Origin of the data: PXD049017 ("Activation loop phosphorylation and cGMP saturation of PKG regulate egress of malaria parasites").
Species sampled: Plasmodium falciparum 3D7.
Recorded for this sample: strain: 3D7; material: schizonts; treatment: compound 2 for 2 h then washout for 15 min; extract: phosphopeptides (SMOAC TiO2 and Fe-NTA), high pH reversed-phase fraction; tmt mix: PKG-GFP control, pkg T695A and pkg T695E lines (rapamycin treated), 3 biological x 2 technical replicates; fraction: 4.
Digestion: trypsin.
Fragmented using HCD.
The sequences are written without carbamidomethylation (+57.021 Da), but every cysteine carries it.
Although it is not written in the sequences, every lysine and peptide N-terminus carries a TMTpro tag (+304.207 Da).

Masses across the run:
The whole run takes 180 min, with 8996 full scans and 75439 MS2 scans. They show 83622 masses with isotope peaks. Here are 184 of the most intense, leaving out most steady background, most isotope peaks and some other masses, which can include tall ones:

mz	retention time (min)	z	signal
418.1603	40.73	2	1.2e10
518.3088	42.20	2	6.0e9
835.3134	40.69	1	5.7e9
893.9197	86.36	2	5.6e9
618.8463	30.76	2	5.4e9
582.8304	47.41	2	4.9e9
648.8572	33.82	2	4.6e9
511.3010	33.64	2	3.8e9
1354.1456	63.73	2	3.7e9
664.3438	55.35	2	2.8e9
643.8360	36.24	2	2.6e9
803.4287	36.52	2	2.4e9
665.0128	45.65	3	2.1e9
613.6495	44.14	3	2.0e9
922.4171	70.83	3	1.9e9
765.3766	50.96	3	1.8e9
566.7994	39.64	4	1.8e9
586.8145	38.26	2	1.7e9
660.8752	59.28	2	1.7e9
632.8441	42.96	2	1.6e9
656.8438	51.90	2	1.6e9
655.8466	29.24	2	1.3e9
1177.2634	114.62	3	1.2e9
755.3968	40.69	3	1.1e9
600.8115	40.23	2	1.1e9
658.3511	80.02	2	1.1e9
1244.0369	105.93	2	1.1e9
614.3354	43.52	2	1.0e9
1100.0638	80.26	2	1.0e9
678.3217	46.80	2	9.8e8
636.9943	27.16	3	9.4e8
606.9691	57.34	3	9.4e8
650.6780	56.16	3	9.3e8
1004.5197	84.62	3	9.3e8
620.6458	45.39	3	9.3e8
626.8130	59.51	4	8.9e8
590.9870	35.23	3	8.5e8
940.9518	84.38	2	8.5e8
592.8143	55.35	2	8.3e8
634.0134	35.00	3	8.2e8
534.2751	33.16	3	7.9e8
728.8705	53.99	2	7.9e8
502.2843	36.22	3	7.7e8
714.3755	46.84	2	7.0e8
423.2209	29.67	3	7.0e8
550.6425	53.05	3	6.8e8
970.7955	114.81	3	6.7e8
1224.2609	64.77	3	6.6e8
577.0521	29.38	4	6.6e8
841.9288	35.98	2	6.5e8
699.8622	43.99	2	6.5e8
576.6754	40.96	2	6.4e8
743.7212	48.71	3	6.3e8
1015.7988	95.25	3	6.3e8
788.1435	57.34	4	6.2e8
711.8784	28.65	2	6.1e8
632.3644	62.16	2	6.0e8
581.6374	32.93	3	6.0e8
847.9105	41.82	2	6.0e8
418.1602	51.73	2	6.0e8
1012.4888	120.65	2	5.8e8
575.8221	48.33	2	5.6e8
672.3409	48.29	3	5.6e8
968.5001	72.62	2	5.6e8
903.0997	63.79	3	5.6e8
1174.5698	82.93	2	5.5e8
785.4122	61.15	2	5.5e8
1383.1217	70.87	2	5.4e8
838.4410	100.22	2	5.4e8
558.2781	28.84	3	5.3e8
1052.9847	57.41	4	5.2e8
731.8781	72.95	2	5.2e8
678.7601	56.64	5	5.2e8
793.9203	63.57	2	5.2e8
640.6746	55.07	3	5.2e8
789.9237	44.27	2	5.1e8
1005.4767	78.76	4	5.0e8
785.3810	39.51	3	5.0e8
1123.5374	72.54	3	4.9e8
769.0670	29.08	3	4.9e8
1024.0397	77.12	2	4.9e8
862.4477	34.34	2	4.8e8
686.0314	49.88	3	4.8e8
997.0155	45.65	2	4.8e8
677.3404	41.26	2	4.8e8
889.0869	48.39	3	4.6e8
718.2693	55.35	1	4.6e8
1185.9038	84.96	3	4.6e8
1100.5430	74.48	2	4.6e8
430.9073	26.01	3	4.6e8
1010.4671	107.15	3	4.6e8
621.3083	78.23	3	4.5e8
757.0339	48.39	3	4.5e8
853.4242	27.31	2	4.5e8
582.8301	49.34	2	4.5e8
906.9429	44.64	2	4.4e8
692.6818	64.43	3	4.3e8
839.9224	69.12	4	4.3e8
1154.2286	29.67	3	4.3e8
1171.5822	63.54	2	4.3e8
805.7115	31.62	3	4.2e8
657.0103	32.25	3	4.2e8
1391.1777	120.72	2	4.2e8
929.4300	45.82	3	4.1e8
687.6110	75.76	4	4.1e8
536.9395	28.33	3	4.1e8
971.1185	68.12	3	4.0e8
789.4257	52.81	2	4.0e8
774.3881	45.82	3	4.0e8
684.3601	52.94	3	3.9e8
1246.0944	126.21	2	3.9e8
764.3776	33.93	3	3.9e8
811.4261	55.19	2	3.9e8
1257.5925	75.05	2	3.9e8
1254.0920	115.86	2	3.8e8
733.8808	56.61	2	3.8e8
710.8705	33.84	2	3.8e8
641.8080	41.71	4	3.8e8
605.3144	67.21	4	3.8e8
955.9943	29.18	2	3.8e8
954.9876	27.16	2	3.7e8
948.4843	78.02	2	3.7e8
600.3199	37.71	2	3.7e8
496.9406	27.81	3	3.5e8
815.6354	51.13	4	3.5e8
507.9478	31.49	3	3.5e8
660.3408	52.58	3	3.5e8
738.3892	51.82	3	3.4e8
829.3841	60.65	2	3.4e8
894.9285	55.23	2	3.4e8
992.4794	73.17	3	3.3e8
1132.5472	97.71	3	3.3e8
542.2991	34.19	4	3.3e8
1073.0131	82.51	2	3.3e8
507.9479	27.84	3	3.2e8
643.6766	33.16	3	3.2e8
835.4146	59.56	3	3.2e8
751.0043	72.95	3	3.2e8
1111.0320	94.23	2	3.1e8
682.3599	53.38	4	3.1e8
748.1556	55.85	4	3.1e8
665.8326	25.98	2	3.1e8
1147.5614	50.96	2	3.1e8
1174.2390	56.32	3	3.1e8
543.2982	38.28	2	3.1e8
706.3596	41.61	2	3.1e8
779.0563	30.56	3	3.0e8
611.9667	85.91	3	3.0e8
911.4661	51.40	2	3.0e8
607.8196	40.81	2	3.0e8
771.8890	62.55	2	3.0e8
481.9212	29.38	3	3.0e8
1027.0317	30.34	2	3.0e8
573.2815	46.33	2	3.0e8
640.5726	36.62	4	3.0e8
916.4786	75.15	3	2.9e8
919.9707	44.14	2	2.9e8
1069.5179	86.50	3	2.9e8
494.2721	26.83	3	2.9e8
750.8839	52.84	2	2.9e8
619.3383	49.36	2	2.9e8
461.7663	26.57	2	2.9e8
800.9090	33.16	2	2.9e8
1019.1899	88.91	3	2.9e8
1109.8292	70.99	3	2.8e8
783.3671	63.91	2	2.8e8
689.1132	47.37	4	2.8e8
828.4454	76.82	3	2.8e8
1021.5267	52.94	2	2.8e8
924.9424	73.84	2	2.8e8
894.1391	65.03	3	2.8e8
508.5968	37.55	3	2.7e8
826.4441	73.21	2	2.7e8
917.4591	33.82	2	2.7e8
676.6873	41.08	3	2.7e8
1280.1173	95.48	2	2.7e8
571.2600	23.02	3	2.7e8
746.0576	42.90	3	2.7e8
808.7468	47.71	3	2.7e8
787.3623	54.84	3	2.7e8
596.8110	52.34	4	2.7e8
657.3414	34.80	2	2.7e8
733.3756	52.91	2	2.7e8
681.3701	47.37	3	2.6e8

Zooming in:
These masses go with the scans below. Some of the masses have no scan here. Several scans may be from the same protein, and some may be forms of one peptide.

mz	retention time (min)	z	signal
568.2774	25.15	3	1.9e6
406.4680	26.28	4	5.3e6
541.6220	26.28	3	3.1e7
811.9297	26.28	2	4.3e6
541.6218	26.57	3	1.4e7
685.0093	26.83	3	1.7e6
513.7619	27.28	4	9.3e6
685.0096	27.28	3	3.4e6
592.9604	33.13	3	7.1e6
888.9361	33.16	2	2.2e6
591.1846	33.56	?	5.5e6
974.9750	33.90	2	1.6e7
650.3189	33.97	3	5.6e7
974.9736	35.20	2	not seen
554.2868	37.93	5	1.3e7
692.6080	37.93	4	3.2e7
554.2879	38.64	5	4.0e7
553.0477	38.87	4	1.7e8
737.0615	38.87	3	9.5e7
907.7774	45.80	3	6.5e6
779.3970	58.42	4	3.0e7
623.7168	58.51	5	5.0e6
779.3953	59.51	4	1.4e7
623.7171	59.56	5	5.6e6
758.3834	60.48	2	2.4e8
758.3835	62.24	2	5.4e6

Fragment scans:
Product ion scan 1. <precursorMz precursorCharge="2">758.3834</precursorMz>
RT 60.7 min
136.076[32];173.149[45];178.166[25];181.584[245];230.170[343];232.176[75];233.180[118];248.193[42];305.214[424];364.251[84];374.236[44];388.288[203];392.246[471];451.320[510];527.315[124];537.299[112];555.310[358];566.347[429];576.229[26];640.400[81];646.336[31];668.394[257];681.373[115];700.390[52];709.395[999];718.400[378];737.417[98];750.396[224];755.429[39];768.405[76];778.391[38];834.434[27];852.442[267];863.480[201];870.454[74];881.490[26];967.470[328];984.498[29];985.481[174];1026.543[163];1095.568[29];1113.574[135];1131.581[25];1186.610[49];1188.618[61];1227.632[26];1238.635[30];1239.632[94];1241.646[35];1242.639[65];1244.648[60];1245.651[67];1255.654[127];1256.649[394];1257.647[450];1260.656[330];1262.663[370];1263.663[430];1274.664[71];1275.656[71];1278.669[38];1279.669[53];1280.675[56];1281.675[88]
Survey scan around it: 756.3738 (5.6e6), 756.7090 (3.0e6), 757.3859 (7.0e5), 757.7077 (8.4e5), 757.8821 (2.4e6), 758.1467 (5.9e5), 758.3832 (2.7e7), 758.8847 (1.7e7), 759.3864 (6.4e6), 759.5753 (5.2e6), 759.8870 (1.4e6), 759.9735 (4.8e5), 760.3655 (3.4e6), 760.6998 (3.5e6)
Suggested sequence: SYIS(ph)DDK
How sure: 99%
Other candidates: none in contention
Protein: RNA-binding protein, putative (PF3D7_1110400, Q8IIQ7)
Fragment ions: [(709.395, "precursor-H3PO4(2+)"), (451.320, "y1"), (392.246, "b1"), (566.347, "y2"), (305.214, "tag ion"), (555.310, "b2"), (967.470, "b6-H3PO4"), (852.442, "b5-H3PO4"), (668.394, "b3"), (750.396, "y4-H3PO4"), (863.480, "y5-H3PO4"), (1026.543, "y6-H3PO4"), (527.315, "a2"), (681.373, "y3"), (537.299, "b2-H2O"), (737.417, "b4-H3PO4"), (364.251, "a1"), (640.400, "a3"), (136.076, "immonium Y")]

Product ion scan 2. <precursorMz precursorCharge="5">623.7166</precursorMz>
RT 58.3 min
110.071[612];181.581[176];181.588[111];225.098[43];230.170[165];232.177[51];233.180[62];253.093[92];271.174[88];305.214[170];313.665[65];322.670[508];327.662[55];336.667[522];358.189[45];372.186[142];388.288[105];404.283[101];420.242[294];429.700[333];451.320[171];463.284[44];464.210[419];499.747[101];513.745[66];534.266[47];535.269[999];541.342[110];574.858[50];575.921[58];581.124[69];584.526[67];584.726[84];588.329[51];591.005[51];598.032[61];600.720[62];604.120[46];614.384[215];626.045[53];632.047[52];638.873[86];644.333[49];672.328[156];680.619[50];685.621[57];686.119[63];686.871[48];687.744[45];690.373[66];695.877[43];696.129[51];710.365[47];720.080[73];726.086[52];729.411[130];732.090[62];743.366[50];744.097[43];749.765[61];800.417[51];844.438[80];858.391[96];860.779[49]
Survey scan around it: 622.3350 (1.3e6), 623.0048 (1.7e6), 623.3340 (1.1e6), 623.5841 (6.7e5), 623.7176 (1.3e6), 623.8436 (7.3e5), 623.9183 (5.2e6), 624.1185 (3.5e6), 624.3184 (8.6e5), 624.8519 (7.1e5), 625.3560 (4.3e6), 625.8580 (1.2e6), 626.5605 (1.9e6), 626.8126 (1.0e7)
Suggested sequence: DDHADS(ph)VT(ph)TKKDDYK
How sure: 55%
Other candidates: DDHADS(ph)VTT(ph)KKDDYK (prob. 45%)
Protein: RNA-binding protein, putative (PF3D7_1110400, Q8IIQ7)
Fragment ions (first sequence): [(535.269, "b2"), (110.071, "immonium H"), (336.667, "b3(2+)"), (464.210, "b6-H3PO4(2+)"), (429.700, "b5(2+)"), (420.242, "b1"), (614.384, "y2"), (451.320, "y1"), (305.214, "tag ion"), (672.328, "b3"), (372.186, "b4(2+)"), (729.411, "y3"), (858.391, "b5"), (253.093, "internal-DH"), (638.873, "y5(2+)"), (844.438, "y4"), (513.745, "b7-H3PO4(2+)"), (327.662, "b3-H2O(2+)"), (743.366, "b4"), (644.333, "a3"), (604.120, "precursor-H3PO4(5+)"), (225.098, "internal-DH-CO")]

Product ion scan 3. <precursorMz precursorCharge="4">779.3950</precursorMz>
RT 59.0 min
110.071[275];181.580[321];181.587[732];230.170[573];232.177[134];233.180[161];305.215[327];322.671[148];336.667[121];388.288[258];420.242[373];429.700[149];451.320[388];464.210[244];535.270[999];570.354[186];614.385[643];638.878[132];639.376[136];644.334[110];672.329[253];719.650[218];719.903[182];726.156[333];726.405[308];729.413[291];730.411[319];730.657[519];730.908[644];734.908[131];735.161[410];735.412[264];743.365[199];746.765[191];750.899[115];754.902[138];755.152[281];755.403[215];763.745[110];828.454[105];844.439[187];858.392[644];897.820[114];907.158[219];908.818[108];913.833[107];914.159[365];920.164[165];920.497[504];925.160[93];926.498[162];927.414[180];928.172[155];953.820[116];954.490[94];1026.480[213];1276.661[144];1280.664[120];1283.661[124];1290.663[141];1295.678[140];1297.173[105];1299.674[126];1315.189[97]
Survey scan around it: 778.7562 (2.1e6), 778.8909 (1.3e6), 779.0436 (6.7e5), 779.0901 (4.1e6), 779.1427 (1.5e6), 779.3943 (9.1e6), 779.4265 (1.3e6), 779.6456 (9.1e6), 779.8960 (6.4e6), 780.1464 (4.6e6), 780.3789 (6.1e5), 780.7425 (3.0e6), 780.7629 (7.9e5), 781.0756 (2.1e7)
Suggested sequence: DDHADS(ph)VT(ph)TKKDDYK
How sure: 50%
Other candidates: DDHADS(ph)VTT(ph)KKDDYK (prob. 45%)
Protein: RNA-binding protein, putative (PF3D7_1110400, Q8IIQ7)
Fragment ions (first sequence): [(535.270, "b2"), (858.392, "b5"), (614.385, "y2"), (451.320, "y1"), (420.242, "b1"), (305.215, "tag ion"), (729.413, "y3"), (755.152, "precursor-H3PO4(4+) 13C"), (110.071, "immonium H"), (672.329, "b3"), (464.210, "b6-H3PO4(2+)"), (755.403, "precursor-H3PO4(4+) 13C2"), (1026.480, "b7-H3PO4"), (743.365, "b4"), (844.439, "y4"), (570.354, "y6(3+)"), (927.414, "b6-H3PO4"), (429.700, "b5(2+)"), (1290.663, "y13(2+)"), (754.902, "precursor-H3PO4(4+)"), (639.376, "y5(2+) 13C"), (638.878, "y5(2+)"), (336.667, "b3(2+)"), (644.334, "a3")]

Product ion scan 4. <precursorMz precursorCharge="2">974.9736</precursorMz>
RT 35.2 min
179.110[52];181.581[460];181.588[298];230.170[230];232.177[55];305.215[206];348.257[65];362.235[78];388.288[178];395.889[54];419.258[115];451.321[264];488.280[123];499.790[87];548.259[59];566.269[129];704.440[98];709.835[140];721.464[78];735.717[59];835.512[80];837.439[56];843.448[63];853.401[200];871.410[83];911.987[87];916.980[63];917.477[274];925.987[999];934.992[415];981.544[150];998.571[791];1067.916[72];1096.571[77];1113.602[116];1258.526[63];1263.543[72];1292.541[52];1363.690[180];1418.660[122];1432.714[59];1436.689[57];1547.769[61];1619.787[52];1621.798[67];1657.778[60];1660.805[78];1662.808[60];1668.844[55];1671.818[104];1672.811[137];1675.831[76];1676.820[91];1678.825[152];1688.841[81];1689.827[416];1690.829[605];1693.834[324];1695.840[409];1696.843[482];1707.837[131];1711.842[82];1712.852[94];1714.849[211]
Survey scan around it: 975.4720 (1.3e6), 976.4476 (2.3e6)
Suggested sequence: GGS(ph)SYDYNNRK
How sure: 98%
Other candidates: none in contention
Protein: RNA-binding protein, putative (PF3D7_1110400, Q8IIQ7)
Fragment ions: [(925.987, "precursor-H3PO4(2+)"), (998.571, "y5"), (451.321, "y1"), (305.215, "tag ion"), (853.401, "b6-H3PO4"), (1363.690, "y8"), (981.544, "y5-NH3"), (488.280, "b3-H3PO4"), (1113.602, "y6"), (419.258, "b2"), (704.440, "y3-NH3"), (499.790, "y5(2+)"), (835.512, "y4"), (362.235, "b1"), (721.464, "y3"), (1096.571, "y6-NH3"), (548.259, "internal-YNNR"), (1432.714, "y9-H3PO4")]

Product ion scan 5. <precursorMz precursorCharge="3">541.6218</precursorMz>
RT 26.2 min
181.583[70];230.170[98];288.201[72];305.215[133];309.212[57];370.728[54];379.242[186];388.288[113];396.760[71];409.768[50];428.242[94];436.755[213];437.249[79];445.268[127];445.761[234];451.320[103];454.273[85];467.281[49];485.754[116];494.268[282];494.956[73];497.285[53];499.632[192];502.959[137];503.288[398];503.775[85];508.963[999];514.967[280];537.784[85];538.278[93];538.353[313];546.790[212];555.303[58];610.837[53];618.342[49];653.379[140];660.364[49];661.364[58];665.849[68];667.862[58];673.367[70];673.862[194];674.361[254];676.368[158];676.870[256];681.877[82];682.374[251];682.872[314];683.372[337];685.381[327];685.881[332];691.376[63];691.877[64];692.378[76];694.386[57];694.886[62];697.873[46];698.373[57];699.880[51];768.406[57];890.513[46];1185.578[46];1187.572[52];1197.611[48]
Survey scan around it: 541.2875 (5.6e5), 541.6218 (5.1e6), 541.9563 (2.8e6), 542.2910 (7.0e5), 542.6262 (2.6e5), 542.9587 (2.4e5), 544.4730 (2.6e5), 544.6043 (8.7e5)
Suggested sequence: RRGT(ph)DDSK
How sure: 99%
Other candidates: none in contention
Protein: RNA-binding protein, putative (PF3D7_1110400, Q8IIQ7)
Fragment ions: [(508.963, "precursor-H3PO4(3+)"), (538.353, "y2"), (494.268, "b6-H3PO4(2+)"), (436.755, "b5-H3PO4(2+)"), (379.242, "b4-H3PO4(2+)"), (653.379, "y3"), (305.215, "tag ion"), (451.320, "y1"), (537.784, "b7-H3PO4(2+)"), (309.212, "b2(2+)"), (768.406, "y4")]

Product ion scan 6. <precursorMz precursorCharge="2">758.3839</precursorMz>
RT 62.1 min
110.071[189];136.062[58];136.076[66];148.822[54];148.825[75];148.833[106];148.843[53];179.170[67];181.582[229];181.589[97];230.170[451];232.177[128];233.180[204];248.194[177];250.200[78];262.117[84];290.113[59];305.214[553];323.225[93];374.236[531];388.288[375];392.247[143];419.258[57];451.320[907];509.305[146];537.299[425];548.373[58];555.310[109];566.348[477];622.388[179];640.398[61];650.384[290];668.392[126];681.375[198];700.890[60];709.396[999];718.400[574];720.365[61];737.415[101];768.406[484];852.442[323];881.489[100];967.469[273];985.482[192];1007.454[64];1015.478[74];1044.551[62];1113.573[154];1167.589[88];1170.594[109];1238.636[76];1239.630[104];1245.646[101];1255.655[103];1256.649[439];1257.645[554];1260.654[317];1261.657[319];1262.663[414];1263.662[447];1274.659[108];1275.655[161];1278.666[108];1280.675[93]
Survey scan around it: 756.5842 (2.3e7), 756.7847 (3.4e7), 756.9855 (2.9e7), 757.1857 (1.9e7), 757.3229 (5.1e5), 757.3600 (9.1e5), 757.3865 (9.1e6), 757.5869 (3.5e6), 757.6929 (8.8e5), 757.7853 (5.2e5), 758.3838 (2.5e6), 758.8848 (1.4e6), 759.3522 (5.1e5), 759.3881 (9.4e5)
Same precursor as scan 1. A modification may sit on another residue here, which would move the fragments between the two sites. Shared peaks include that scan's y1, y2 and y3.
Suggested sequence: S(ph)YISDDK
How sure: 98%
Other candidates: none in contention
Protein: RNA-binding protein, putative (PF3D7_1110400, Q8IIQ7)
Fragment ions: [(709.396, "precursor-H3PO4(2+)"), (451.320, "y1"), (305.214, "tag ion"), (768.406, "y4"), (566.348, "y2"), (537.299, "b2-H3PO4"), (852.442, "b5-H3PO4"), (650.384, "b3-H3PO4"), (967.469, "b6-H3PO4"), (681.375, "y3"), (737.415, "b4-H3PO4"), (881.489, "y5"), (136.076, "immonium Y"), (1044.551, "y6"), (720.365, "a3")]

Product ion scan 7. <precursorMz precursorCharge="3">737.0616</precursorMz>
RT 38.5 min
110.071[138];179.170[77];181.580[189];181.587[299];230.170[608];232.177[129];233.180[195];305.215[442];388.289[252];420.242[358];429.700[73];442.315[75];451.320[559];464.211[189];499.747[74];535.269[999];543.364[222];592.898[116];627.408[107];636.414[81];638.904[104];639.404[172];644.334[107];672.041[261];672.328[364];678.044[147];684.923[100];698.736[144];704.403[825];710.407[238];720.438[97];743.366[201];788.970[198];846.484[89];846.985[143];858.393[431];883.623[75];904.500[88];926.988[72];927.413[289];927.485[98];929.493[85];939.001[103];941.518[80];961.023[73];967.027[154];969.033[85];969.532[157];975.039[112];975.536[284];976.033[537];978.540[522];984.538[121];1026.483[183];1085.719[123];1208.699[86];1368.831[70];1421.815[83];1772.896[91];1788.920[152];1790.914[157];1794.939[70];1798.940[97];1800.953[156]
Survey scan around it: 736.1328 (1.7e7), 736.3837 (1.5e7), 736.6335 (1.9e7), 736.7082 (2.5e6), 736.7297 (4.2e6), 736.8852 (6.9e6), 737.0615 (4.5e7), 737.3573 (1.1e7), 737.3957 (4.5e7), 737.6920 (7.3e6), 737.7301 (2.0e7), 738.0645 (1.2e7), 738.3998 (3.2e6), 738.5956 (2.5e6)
Suggested sequence: DDHADS(ph)VTTKK
How sure: 99%
Other candidates: none in contention
Protein: RNA-binding protein, putative (PF3D7_1110400, Q8IIQ7)
Fragment ions: [(535.269, "b2"), (704.403, "precursor-H3PO4(3+)"), (451.320, "y1"), (305.215, "tag ion"), (858.393, "b5"), (672.328, "b3"), (420.242, "b1"), (927.413, "b6-H3PO4"), (543.364, "y4(2+)"), (743.366, "b4"), (788.970, "y9-H3PO4(2+)"), (464.211, "b6-H3PO4(2+)"), (1026.483, "b7-H3PO4"), (846.985, "y10-H3PO4(2+) 13C"), (110.071, "immonium H"), (1085.719, "y4"), (592.898, "y5(2+)"), (627.408, "y6-H3PO4(2+)"), (644.334, "a3"), (684.923, "y7-H3PO4(2+)"), (720.438, "y8-H3PO4(2+)"), (1772.896, "y10-NH3"), (846.484, "y10-H3PO4(2+)"), (883.623, "y2"), (442.315, "y2(2+)"), (429.700, "b5(2+)"), (1368.831, "y7-H3PO4")]

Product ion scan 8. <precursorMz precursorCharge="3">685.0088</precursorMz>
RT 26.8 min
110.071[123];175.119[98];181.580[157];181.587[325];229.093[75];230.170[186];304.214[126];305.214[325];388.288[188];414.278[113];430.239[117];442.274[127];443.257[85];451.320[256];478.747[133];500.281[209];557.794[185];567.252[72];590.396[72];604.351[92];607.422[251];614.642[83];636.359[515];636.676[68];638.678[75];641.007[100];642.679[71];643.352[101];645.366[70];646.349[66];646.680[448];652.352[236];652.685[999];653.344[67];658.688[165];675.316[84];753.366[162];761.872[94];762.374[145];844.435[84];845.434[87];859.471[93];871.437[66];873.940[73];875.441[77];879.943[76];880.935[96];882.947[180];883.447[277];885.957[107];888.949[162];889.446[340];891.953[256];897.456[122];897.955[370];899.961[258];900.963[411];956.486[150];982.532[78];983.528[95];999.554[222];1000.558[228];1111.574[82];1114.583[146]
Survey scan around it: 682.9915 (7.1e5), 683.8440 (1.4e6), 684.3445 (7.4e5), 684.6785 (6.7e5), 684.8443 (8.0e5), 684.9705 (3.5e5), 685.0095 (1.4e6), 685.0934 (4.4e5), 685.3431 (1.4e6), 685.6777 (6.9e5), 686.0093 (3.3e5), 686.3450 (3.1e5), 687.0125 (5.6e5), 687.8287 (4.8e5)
Suggested sequence: HSSS(ph)RN(deam)NYDRK
How sure: 40%
Other candidates: none in contention
Protein: RNA-binding protein, putative (PF3D7_1110400, Q8IIQ7), if the peptide is right
Fragment ions: [(305.214, "tag ion"), (451.320, "y1"), (607.422, "y2"), (652.352, "precursor-H3PO4(3+)"), (1000.558, "y5 13C"), (999.554, "y5"), (500.281, "y5(2+)"), (557.794, "y6(2+)"), (956.486, "b6-H3PO4"), (1114.583, "y6"), (478.747, "b6-H3PO4(2+)"), (442.274, "b1"), (304.214, "y2(2+)"), (110.071, "immonium H"), (414.278, "a1"), (983.528, "y5-NH3 13C"), (443.257, "y4(2+)"), (982.532, "y5-NH3"), (590.396, "y2-NH3")]

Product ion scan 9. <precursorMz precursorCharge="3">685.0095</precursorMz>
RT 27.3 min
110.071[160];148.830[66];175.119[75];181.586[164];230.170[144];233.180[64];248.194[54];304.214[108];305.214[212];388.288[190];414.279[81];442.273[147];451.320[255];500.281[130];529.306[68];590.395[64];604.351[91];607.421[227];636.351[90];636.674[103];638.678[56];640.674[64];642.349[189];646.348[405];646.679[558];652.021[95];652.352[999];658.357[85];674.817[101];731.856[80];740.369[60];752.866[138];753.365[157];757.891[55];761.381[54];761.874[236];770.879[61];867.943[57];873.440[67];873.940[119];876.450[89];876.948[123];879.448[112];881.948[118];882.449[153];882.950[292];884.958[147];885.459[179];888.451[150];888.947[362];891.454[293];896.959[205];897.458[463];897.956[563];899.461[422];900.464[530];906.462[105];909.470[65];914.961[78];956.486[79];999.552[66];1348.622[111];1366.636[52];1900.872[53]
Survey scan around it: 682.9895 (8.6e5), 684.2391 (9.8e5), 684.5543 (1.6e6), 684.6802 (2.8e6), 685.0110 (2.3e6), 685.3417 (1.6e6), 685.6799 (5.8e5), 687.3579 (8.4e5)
Suggested sequence: HSS(ph)SRN(deam)NYDRK
How sure: 35%
Other candidates: none in contention
Protein: RNA-binding protein, putative (PF3D7_1110400, Q8IIQ7), if the peptide is right
Fragment ions: [(652.352, "precursor-H3PO4(3+)"), (451.320, "y1"), (607.421, "y2"), (305.214, "tag ion"), (110.071, "immonium H"), (753.365, "b10-H3PO4(2+) 13C"), (442.273, "b1"), (752.866, "b10-H3PO4(2+)"), (500.281, "y5(2+)"), (1348.622, "b9-H3PO4"), (304.214, "y2(2+)"), (674.817, "b9-H3PO4(2+)"), (414.279, "a1"), (956.486, "b6-H3PO4"), (529.306, "b2"), (999.552, "y5"), (590.395, "y2-NH3")]

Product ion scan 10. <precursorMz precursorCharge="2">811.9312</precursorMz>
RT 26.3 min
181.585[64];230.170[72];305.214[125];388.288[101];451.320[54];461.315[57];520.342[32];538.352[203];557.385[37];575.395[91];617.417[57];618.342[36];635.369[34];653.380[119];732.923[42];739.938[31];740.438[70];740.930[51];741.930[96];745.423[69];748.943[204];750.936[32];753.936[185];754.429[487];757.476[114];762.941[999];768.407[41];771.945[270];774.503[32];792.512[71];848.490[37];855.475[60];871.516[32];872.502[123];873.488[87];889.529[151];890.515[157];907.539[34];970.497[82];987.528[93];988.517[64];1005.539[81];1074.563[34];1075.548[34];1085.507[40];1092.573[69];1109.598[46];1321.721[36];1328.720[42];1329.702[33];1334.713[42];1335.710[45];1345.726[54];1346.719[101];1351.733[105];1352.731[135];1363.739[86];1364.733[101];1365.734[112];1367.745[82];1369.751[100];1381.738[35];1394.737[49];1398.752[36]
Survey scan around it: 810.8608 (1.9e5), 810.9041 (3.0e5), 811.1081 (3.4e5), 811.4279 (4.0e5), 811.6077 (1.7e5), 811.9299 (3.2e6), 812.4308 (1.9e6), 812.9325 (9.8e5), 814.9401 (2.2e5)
The same neutral mass as scan 5, at another charge and at about the same time. Recurring here: scan 5's y1, y2, y3 and y4.
Suggested sequence: RRGT(ph)DDSK
How sure: 99%
Other candidates: none in contention
Protein: RNA-binding protein, putative (PF3D7_1110400, Q8IIQ7)
Fragment ions: [(762.941, "precursor-H3PO4(2+)"), (538.352, "y2"), (305.214, "tag ion"), (872.502, "b5-H3PO4"), (653.380, "y3"), (757.476, "b4-H3PO4"), (987.528, "b6-H3PO4"), (617.417, "b2"), (461.315, "b1"), (451.320, "y1"), (768.407, "y4"), (1085.507, "b6"), (635.369, "y3-H2O"), (1074.563, "b7-H3PO4"), (520.342, "y2-H2O")]

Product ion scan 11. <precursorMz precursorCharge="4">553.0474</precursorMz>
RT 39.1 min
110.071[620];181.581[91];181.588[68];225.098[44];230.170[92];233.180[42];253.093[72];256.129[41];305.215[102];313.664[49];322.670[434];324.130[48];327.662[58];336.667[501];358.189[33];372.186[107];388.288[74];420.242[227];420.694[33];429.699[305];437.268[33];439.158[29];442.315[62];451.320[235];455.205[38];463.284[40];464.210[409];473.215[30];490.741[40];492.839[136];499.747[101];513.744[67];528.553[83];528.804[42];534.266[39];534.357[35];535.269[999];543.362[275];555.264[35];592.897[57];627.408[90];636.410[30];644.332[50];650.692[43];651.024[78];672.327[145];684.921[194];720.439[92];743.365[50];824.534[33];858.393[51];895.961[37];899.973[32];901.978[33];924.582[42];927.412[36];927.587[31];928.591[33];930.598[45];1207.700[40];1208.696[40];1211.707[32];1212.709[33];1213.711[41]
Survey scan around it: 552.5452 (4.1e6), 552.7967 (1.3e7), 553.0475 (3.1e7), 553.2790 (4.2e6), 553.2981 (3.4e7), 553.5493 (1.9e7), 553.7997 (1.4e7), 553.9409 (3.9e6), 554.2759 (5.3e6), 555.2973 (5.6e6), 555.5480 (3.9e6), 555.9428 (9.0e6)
Same neutral mass as scan 7, in a different charge state. Shared peaks include scan 7's b3, b4, b5, b5(2+), y1, y2(2+), y4(2+) and y5(2+).
Suggested sequence: DDHADS(ph)VTTKK
How sure: 99%
Other candidates: none in contention
Protein: RNA-binding protein, putative (PF3D7_1110400, Q8IIQ7)
Fragment ions: [(535.269, "b2"), (110.071, "immonium H"), (336.667, "b3(2+)"), (464.210, "b6-H3PO4(2+)"), (429.699, "b5(2+)"), (543.362, "y4(2+)"), (451.320, "y1"), (420.242, "b1"), (684.921, "y7-H3PO4(2+)"), (672.327, "b3"), (492.839, "y3(2+)"), (372.186, "b4(2+)"), (305.215, "tag ion"), (720.439, "y8-H3PO4(2+)"), (627.408, "y6-H3PO4(2+)"), (528.553, "precursor-H3PO4(4+)"), (253.093, "internal-DH"), (513.744, "b7-H3PO4(2+)"), (442.315, "y2(2+)"), (327.662, "b3-H2O(2+)"), (592.897, "y5(2+)"), (858.393, "b5"), (644.332, "a3"), (743.365, "b4"), (324.130, "internal-DHA"), (225.098, "internal-DH-CO"), (528.804, "precursor-H3PO4(4+) 13C"), (927.412, "b6-H3PO4"), (534.357, "y4-H2O(2+)"), (420.694, "b5-H2O(2+)"), (439.158, "internal-DHAD")]

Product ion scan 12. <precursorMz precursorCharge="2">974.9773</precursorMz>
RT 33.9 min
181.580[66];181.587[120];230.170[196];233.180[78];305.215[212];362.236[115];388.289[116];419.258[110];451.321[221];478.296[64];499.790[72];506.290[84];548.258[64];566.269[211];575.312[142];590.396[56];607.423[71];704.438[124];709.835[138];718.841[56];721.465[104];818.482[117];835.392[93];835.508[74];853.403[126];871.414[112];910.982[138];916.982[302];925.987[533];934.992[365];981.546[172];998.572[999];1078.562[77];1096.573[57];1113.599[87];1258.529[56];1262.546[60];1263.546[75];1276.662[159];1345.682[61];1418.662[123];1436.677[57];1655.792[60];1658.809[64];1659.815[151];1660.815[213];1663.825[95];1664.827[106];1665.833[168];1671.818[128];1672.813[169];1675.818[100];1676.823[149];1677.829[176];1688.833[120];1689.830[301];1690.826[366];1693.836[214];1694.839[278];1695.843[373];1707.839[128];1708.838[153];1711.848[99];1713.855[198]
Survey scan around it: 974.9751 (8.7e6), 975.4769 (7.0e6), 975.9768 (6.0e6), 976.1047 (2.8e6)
Same precursor as scan 4. A modification may sit on another residue here, which would move the fragments between the two sites. Recurring here: scan 4's b1, b2, y1, y3, y4, y5, y5(2+) and y6.
Suggested sequence: GGSS(ph)YDYNNRK
How sure: 99%
Other candidates: none in contention
Protein: RNA-binding protein, putative (PF3D7_1110400, Q8IIQ7)
Fragment ions: [(998.572, "y5"), (925.987, "precursor-H3PO4(2+)"), (451.321, "y1"), (305.215, "tag ion"), (981.546, "y5-NH3"), (1276.662, "y7"), (575.312, "b4-H3PO4"), (853.403, "b6-H3PO4"), (704.438, "y3-NH3"), (818.482, "y4-NH3"), (362.236, "b1"), (419.258, "b2"), (721.465, "y3"), (1113.599, "y6"), (506.290, "b3"), (835.508, "y4"), (499.790, "y5(2+)"), (607.423, "y2"), (478.296, "a3"), (548.258, "internal-YNNR"), (1345.682, "y8-H3PO4"), (1096.573, "y6-NH3"), (590.396, "y2-NH3")]

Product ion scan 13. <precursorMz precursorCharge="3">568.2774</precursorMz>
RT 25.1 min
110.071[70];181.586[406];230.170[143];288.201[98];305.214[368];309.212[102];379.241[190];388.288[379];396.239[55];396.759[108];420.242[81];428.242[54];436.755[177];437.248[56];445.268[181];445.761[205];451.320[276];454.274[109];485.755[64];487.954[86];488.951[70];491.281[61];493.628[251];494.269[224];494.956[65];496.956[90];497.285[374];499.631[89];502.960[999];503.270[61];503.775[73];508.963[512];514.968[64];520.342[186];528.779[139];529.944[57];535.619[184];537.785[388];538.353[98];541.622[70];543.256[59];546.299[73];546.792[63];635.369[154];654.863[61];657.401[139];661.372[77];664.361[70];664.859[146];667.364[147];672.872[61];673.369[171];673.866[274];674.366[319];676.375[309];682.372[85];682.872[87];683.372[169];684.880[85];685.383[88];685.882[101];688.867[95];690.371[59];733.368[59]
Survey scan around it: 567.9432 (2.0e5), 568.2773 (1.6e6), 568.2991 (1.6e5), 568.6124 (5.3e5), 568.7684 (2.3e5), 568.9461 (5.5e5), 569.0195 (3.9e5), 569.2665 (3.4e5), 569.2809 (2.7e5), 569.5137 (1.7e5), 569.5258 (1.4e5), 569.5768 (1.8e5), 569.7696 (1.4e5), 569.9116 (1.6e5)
Suggested sequence: RRGT(ph)DDS(ph)K
How sure: 99%
Other candidates: none in contention
Protein: RNA-binding protein, putative (PF3D7_1110400, Q8IIQ7)
Fragment ions: [(305.214, "tag ion"), (451.320, "y1"), (494.269, "b6-H3PO4(2+)"), (379.241, "b4-H3PO4(2+)"), (520.342, "y2-H3PO4"), (535.619, "precursor-H3PO4(3+)"), (436.755, "b5-H3PO4(2+)"), (635.369, "y3-H3PO4"), (657.401, "b3-NH3"), (309.212, "b2(2+)"), (543.256, "b6(2+)")]

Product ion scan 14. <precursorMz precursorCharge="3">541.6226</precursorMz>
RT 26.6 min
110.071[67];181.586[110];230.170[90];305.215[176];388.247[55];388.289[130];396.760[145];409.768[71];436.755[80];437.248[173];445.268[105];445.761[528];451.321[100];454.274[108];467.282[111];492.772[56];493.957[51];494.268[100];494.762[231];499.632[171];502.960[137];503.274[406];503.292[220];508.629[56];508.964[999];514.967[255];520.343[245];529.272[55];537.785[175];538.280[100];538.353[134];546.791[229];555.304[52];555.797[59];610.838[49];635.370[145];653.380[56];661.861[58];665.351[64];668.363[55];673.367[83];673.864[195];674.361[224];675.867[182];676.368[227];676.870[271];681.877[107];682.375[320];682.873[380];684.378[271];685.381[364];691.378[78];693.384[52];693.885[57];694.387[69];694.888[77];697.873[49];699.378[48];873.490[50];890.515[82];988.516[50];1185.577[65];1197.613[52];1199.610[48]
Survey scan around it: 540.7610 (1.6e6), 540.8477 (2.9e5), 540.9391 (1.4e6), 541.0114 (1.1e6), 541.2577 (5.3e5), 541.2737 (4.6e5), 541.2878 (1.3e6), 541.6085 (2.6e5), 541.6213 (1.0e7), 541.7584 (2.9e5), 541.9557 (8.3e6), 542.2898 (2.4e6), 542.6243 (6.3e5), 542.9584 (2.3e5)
Suggested sequence: RRGTDDS(ph)K
How sure: 98%
Other candidates: none in contention
Protein: RNA-binding protein, putative (PF3D7_1110400, Q8IIQ7)
Fragment ions: [(508.964, "precursor-H3PO4(3+)"), (445.761, "b5(2+)"), (503.274, "b6(2+)"), (520.343, "y2-H3PO4"), (494.762, "b6-NH3(2+)"), (305.215, "tag ion"), (537.785, "b7-H3PO4(2+)"), (437.248, "b5-NH3(2+)"), (635.370, "y3-H3PO4"), (451.321, "y1"), (494.268, "b6-H2O(2+)"), (890.515, "b5"), (436.755, "b5-H2O(2+)"), (388.247, "b4(2+)"), (988.516, "b6-NH3"), (873.490, "b5-NH3")]

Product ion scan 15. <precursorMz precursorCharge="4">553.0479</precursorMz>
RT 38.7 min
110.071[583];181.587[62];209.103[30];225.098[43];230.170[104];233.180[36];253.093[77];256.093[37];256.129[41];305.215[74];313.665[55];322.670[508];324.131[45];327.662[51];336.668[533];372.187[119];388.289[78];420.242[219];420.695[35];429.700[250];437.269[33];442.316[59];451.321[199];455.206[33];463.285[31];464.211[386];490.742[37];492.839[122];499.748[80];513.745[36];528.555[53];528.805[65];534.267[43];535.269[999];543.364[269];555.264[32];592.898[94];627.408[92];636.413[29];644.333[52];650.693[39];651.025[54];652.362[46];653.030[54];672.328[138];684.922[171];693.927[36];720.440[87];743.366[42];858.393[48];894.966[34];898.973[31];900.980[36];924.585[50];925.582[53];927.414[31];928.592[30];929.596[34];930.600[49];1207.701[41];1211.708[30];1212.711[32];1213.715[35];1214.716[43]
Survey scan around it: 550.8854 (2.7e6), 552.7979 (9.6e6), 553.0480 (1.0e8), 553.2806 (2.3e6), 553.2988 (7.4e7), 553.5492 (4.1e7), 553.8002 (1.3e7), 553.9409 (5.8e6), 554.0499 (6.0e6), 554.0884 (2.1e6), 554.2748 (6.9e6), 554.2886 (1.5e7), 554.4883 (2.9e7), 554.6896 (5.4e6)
Same neutral mass as scan 7, in a different charge state and at about the same time. The peaks in common include that scan's b3, b4, b5, b5(2+), y1, y2(2+), y4(2+) and y5(2+).
Suggested sequence: DDHADS(ph)VTTKK
How sure: 99%
Other candidates: none in contention
Protein: RNA-binding protein, putative (PF3D7_1110400, Q8IIQ7)
Fragment ions: [(535.269, "b2"), (110.071, "immonium H"), (336.668, "b3(2+)"), (464.211, "b6-H3PO4(2+)"), (543.364, "y4(2+)"), (429.700, "b5(2+)"), (420.242, "b1"), (451.321, "y1"), (684.922, "y7-H3PO4(2+)"), (672.328, "b3"), (492.839, "y3(2+)"), (372.187, "b4(2+)"), (592.898, "y5(2+)"), (627.408, "y6-H3PO4(2+)"), (720.440, "y8-H3PO4(2+)"), (253.093, "internal-DH"), (305.215, "tag ion"), (528.805, "precursor-H3PO4(4+) 13C"), (442.316, "y2(2+)"), (528.555, "precursor-H3PO4(4+)"), (644.333, "a3"), (327.662, "b3-H2O(2+)"), (858.393, "b5"), (324.131, "internal-DHA"), (225.098, "internal-DH-CO"), (743.366, "b4"), (513.745, "b7-H3PO4(2+)"), (420.695, "b5-H2O(2+)"), (927.414, "b6-H3PO4"), (209.103, "internal-HA")]

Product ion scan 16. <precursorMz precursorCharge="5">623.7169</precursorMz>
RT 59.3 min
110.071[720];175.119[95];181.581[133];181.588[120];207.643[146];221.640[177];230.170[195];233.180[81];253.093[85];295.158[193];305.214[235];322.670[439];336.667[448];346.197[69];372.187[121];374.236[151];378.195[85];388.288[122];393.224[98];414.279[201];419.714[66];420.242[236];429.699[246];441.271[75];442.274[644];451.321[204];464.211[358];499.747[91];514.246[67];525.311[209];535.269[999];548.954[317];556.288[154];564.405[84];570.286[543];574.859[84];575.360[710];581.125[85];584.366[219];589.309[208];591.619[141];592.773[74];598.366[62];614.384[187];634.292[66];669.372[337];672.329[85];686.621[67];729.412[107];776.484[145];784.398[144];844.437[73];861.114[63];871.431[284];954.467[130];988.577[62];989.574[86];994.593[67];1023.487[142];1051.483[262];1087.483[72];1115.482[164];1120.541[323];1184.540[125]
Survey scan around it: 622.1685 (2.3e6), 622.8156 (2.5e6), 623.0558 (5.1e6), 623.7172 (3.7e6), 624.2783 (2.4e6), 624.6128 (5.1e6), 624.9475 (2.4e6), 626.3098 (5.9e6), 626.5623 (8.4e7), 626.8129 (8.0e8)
Against scan 7, the neutral mass is about 905.39 Da heavier. The peaks in common include scan 7's b1, b2, b3, b5(2+) and y1.
Suggested sequence: DDHADS(ph)VTT(ph)KKDDYK
How sure: 50%
Other candidates: DDHADS(ph)VT(ph)TKKDDYK (prob. 45%)
Protein: RNA-binding protein, putative (PF3D7_1110400, Q8IIQ7)
Fragment ions (first sequence): [(535.269, "b2"), (110.071, "immonium H"), (336.667, "b3(2+)"), (464.211, "b6-H3PO4(2+)"), (429.699, "b5(2+)"), (420.242, "b1"), (305.214, "tag ion"), (451.321, "y1"), (614.384, "y2"), (372.187, "b4(2+)"), (729.412, "y3"), (672.329, "b3"), (844.437, "y4")]

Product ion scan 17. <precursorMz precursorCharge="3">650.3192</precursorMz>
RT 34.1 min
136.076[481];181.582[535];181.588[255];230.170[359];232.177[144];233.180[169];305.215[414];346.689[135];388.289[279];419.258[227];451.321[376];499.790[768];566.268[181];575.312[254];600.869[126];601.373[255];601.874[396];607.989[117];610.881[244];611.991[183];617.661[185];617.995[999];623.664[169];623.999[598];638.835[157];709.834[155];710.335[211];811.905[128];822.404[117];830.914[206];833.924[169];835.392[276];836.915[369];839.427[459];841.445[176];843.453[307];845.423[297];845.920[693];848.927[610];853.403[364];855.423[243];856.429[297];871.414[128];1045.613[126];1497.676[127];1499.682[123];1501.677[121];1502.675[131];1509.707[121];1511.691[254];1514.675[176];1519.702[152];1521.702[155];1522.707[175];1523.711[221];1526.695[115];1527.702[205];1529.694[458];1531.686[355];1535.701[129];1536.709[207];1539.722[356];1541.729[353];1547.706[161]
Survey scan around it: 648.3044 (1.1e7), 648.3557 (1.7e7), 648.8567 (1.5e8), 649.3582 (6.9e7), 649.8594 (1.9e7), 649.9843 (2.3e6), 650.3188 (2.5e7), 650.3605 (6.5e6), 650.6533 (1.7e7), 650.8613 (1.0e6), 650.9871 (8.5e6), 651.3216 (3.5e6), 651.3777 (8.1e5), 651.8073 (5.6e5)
The same neutral mass as scan 4, in a different charge state. A modification may sit on another residue here, which would move the fragments between the two sites. Shared peaks include scan 4's b2, y1 and y5(2+).
Suggested sequence: GGSS(ph)YDYNNRK
How sure: 55%
Other candidates: GGS(ph)SYDYNNRK (prob. 35%)
Protein: RNA-binding protein, putative (PF3D7_1110400, Q8IIQ7)
Fragment ions (first sequence): [(499.790, "y5(2+)"), (136.076, "immonium Y"), (305.215, "tag ion"), (451.321, "y1"), (853.403, "b6-H3PO4"), (575.312, "b4-H3PO4"), (419.258, "b2"), (617.661, "precursor-H3PO4(3+)"), (638.835, "y7(2+)")]

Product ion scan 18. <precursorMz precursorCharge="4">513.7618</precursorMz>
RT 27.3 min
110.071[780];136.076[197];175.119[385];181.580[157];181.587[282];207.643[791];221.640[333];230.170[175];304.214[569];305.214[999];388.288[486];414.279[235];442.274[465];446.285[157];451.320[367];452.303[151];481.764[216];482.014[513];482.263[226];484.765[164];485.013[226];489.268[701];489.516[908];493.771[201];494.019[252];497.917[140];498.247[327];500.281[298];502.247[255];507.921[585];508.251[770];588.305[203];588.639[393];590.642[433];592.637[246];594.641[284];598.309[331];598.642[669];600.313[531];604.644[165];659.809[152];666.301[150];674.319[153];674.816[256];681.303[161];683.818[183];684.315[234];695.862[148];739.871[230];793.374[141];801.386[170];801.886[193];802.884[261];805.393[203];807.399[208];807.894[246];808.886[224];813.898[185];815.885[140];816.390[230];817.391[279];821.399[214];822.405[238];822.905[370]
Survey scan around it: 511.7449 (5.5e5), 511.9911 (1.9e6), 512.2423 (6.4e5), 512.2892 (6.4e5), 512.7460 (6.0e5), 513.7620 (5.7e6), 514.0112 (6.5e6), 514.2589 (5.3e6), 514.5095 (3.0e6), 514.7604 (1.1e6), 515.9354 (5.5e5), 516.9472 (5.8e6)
Suggested sequence: HS(ph)SSRNNYDRK
How sure: 40%
Other candidates: HSS(ph)SRNNYDRK (prob. 30%); HSSS(ph)RNNYDRK (prob. 20%)
Protein: RNA-binding protein, putative (PF3D7_1110400, Q8IIQ7)
Fragment ions (first sequence): [(305.214, "tag ion"), (489.516, "precursor-H3PO4(4+) 13C"), (110.071, "immonium H"), (489.268, "precursor-H3PO4(4+)"), (304.214, "y2(2+)"), (442.274, "b1"), (451.320, "y1"), (221.640, "b1(2+)"), (500.281, "y5(2+)"), (414.279, "a1"), (136.076, "immonium Y"), (674.319, "b9-H3PO4(2+)")]

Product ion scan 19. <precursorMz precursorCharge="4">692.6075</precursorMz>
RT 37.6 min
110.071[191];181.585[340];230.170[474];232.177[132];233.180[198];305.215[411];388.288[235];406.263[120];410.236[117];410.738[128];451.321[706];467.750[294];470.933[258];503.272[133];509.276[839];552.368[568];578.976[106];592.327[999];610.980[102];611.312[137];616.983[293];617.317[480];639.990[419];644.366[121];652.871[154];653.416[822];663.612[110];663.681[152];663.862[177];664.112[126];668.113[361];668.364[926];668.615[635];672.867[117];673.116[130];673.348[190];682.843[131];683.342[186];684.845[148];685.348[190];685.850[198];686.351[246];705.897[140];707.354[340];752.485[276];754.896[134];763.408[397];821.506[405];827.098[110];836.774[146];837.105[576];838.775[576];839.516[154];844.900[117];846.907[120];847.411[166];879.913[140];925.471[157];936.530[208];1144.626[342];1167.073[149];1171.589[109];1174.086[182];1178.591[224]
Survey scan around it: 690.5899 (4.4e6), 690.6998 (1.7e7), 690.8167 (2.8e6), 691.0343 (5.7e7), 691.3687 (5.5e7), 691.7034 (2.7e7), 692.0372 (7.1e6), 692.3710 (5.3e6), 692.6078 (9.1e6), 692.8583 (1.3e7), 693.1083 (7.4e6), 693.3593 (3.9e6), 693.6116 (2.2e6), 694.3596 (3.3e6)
Suggested sequence: TADDRKDDHADS(ph)VTTK
How sure: 99%
Other candidates: none in contention
Protein: RNA-binding protein, putative (PF3D7_1110400, Q8IIQ7)
Fragment ions: [(592.327, "b3"), (668.364, "precursor-H3PO4(4+) 13C"), (509.276, "b8(3+)"), (653.416, "y3"), (451.321, "y1"), (668.615, "precursor-H3PO4(4+) 13C2"), (552.368, "y2"), (617.317, "b11(3+) 13C"), (305.215, "tag ion"), (821.506, "y5-H3PO4"), (763.408, "b8(2+)"), (668.113, "precursor-H3PO4(4+)"), (1144.626, "y8-H3PO4"), (707.354, "b4"), (616.983, "b11(3+)"), (752.485, "y4"), (470.933, "b7(3+)"), (936.530, "y6-H3PO4"), (110.071, "immonium H"), (705.897, "b7(2+)"), (754.896, "b8-NH3(2+)"), (406.263, "b1")]

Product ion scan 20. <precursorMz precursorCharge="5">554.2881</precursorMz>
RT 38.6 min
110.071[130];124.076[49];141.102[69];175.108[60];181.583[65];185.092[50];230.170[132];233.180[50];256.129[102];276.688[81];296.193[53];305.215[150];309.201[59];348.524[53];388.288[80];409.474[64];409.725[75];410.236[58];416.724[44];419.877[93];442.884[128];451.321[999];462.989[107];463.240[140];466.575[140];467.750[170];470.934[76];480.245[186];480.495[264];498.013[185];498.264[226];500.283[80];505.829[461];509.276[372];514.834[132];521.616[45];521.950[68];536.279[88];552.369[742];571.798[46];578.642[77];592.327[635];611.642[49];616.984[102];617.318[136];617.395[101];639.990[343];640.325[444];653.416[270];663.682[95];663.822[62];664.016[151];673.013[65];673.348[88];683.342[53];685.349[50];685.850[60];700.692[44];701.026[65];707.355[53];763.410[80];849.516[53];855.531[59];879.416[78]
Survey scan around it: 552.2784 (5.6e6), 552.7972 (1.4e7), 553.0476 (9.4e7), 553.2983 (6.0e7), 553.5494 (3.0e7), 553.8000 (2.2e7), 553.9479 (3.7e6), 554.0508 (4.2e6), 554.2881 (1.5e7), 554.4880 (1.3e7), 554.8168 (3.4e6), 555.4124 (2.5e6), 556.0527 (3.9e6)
The same neutral mass as scan 19, at another charge. The peaks in common include that scan's b4, b7(3+), b8(2+), b8(3+), b11(3+), y1, y2 and y3.
Suggested sequence: TADDRKDDHADS(ph)VTTK
How sure: 98%
Other candidates: none in contention
Protein: RNA-binding protein, putative (PF3D7_1110400, Q8IIQ7)
Fragment ions: [(451.321, "y1"), (552.369, "y2"), (592.327, "b3"), (509.276, "b8(3+)"), (653.416, "y3"), (305.215, "tag ion"), (617.318, "b11(3+) 13C"), (110.071, "immonium H"), (616.984, "b11(3+)"), (276.688, "y2(2+)"), (763.410, "b8(2+)"), (578.642, "b10(3+)"), (470.934, "b7(3+)"), (707.355, "b4")]

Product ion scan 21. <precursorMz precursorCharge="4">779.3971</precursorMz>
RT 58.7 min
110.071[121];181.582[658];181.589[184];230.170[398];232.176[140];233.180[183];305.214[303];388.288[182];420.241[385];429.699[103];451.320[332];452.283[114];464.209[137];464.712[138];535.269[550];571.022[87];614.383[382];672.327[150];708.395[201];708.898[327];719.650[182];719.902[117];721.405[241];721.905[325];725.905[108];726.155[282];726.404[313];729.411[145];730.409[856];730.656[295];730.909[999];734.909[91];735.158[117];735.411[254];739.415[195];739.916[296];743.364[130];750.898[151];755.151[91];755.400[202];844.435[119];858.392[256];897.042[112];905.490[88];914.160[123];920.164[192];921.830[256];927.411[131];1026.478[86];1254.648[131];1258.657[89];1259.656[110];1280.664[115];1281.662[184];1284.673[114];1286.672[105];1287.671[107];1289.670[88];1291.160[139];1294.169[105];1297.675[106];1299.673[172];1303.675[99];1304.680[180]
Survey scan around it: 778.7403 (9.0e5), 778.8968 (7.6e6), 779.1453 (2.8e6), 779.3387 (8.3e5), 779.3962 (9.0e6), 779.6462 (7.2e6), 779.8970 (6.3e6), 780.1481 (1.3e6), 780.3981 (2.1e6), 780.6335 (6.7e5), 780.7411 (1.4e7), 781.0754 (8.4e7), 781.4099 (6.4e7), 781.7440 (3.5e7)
Against scan 7, the neutral mass is about 905.40 Da heavier. Recurring here: scan 7's b1, b2, b3, b4, b5, b5(2+) and y1.
Suggested sequence: DDHADS(ph)VTT(ph)KKDDYK
How sure: 55%
Other candidates: DDHADS(ph)VT(ph)TKKDDYK (prob. 40%)
Protein: RNA-binding protein, putative (PF3D7_1110400, Q8IIQ7)
Fragment ions (first sequence): [(535.269, "b2"), (420.241, "b1"), (614.383, "y2"), (451.320, "y1"), (305.214, "tag ion"), (858.392, "b5"), (672.327, "b3"), (729.411, "y3"), (464.712, "b6-H3PO4(2+) 13C"), (464.209, "b6-H3PO4(2+)"), (927.411, "b6-H3PO4"), (743.364, "b4"), (110.071, "immonium H"), (844.435, "y4"), (429.699, "b5(2+)"), (1026.478, "b7-H3PO4")]

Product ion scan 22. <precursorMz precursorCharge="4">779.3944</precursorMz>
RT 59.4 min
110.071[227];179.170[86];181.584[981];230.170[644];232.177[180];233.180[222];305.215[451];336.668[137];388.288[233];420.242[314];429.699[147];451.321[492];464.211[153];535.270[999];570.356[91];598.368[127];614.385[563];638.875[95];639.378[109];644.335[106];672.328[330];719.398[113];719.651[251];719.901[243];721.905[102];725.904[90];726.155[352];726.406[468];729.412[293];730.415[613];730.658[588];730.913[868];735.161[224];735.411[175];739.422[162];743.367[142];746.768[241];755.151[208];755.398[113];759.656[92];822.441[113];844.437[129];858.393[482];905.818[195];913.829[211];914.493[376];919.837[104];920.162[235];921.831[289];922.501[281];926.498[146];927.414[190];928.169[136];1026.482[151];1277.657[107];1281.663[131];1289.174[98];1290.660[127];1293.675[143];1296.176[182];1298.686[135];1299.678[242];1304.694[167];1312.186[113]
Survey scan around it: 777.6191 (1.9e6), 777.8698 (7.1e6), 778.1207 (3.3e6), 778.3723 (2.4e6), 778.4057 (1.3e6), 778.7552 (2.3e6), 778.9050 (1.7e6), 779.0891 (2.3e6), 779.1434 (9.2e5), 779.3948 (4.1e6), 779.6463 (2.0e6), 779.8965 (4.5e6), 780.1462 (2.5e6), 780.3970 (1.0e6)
Suggested sequence: DDHADS(ph)VTT(ph)KKDDYK
How sure: 50%
Other candidates: DDHADS(ph)VT(ph)TKKDDYK (prob. 45%)
Protein: RNA-binding protein, putative (PF3D7_1110400, Q8IIQ7)
Fragment ions (first sequence): [(535.270, "b2"), (614.385, "y2"), (451.321, "y1"), (858.393, "b5"), (305.215, "tag ion"), (672.328, "b3"), (420.242, "b1"), (729.412, "y3"), (110.071, "immonium H"), (927.414, "b6-H3PO4"), (464.211, "b6-H3PO4(2+)"), (1026.482, "b7-H3PO4"), (429.699, "b5(2+)"), (743.367, "b4"), (336.668, "b3(2+)"), (844.437, "y4"), (1290.660, "y13(2+)"), (639.378, "y5(2+) 13C"), (644.335, "a3"), (638.875, "y5(2+)"), (570.356, "y6(3+)")]

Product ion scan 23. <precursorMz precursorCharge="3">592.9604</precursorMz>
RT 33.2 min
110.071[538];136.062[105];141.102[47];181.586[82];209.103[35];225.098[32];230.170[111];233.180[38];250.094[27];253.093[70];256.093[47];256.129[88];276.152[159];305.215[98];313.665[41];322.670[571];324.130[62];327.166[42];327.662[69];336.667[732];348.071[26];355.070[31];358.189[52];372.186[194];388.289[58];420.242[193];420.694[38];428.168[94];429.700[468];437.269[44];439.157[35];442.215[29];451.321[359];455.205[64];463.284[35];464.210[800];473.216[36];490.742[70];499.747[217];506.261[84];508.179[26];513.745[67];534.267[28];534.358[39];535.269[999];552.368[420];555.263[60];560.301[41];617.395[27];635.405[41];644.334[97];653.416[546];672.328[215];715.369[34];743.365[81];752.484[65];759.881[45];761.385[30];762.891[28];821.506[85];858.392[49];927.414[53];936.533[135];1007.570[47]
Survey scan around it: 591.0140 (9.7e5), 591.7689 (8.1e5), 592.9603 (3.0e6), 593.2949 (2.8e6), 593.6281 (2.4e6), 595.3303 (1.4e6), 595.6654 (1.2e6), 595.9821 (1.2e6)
Compared with scan 11, the neutral mass is about 432.30 Da lighter. The peaks in common include that scan's b2, b3, b3(2+), b4, b4(2+), b5, b5(2+) and y1.
Suggested sequence: DDHADS(ph)VTTK
How sure: 99%
Other candidates: none in contention
Protein: RNA-binding protein, putative (PF3D7_1110400, Q8IIQ7)
Fragment ions: [(535.269, "b2"), (464.210, "b6-H3PO4(2+)"), (336.667, "b3(2+)"), (653.416, "y3"), (110.071, "immonium H"), (429.700, "b5(2+)"), (552.368, "y2"), (451.321, "y1"), (672.328, "b3"), (372.186, "b4(2+)"), (420.242, "b1"), (936.533, "y6-H3PO4"), (305.215, "tag ion"), (644.334, "a3"), (821.506, "y5-H3PO4"), (743.365, "b4"), (253.093, "internal-DH"), (327.662, "b3-H2O(2+)"), (513.745, "b7-H3PO4(2+)"), (752.484, "y4"), (324.130, "internal-DHA"), (927.414, "b6-H3PO4"), (858.392, "b5"), (1007.570, "y7-H3PO4"), (635.405, "y3-H2O"), (560.301, "precursor-H3PO4(3+)"), (534.358, "y2-H2O"), (420.694, "b5-H2O(2+)"), (439.157, "internal-DHAD"), (209.103, "internal-HA"), (715.369, "a4"), (225.098, "internal-DH-CO")]

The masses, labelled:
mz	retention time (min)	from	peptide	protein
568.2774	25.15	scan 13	RRGT(ph)DDS(ph)K	RNA-binding protein, putative (Q8IIQ7)
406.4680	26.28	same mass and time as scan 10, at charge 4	RRGT(ph)DDSK	RNA-binding protein, putative (Q8IIQ7)
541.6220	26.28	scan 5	RRGT(ph)DDSK	RNA-binding protein, putative (Q8IIQ7)
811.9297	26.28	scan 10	RRGT(ph)DDSK	RNA-binding protein, putative (Q8IIQ7)
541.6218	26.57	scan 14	RRGTDDS(ph)K	RNA-binding protein, putative (Q8IIQ7)
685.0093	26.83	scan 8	HSSS(ph)RN(deam)NYDRK (only a guess)	RNA-binding protein, putative (Q8IIQ7), if the peptide is right
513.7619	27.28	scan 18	HS(ph)SSRNNYDRK (site uncertain)	RNA-binding protein, putative (Q8IIQ7)
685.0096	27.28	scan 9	HSS(ph)SRN(deam)NYDRK (only a guess)	RNA-binding protein, putative (Q8IIQ7), if the peptide is right
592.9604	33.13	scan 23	DDHADS(ph)VTTK	RNA-binding protein, putative (Q8IIQ7)
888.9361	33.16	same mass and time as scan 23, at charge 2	DDHADS(ph)VTTK	RNA-binding protein, putative (Q8IIQ7)
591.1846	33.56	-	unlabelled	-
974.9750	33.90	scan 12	GGSS(ph)YDYNNRK	RNA-binding protein, putative (Q8IIQ7)
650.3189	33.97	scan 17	GGSS(ph)YDYNNRK (site uncertain)	RNA-binding protein, putative (Q8IIQ7)
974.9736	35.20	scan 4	GGS(ph)SYDYNNRK	RNA-binding protein, putative (Q8IIQ7)
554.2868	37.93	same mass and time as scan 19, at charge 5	TADDRKDDHADS(ph)VTTK	RNA-binding protein, putative (Q8IIQ7)
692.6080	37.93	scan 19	TADDRKDDHADS(ph)VTTK	RNA-binding protein, putative (Q8IIQ7)
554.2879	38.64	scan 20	TADDRKDDHADS(ph)VTTK	RNA-binding protein, putative (Q8IIQ7)
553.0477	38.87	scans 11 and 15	DDHADS(ph)VTTKK	RNA-binding protein, putative (Q8IIQ7)
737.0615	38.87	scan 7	DDHADS(ph)VTTKK	RNA-binding protein, putative (Q8IIQ7)
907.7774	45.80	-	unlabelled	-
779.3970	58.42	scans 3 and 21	DDHADS(ph)VTT(ph)KKDDYK (site uncertain)	RNA-binding protein, putative (Q8IIQ7)
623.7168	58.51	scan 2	DDHADS(ph)VT(ph)TKKDDYK (site uncertain)	RNA-binding protein, putative (Q8IIQ7)
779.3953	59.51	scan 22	DDHADS(ph)VTT(ph)KKDDYK (site uncertain)	RNA-binding protein, putative (Q8IIQ7)
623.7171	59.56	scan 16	DDHADS(ph)VTT(ph)KKDDYK (site uncertain)	RNA-binding protein, putative (Q8IIQ7)
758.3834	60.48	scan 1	SYIS(ph)DDK	RNA-binding protein, putative (Q8IIQ7)
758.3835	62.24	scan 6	S(ph)YISDDK	RNA-binding protein, putative (Q8IIQ7)

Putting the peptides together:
- Scans 1, 2, 3, 4, 5, 6, 7, 10, 11, 12, 13, 14, 15, 16, 17, 18, 19, 20, 21, 22 and 23: 8 peptides of RNA-binding protein, putative (PF3D7_1110400, Q8IIQ7). These scans cover residues 1246-1274, 1281-1291, 1298-1308 and 1325-1331 of its 1483 residues. Scans 8 and 9 may belong here too.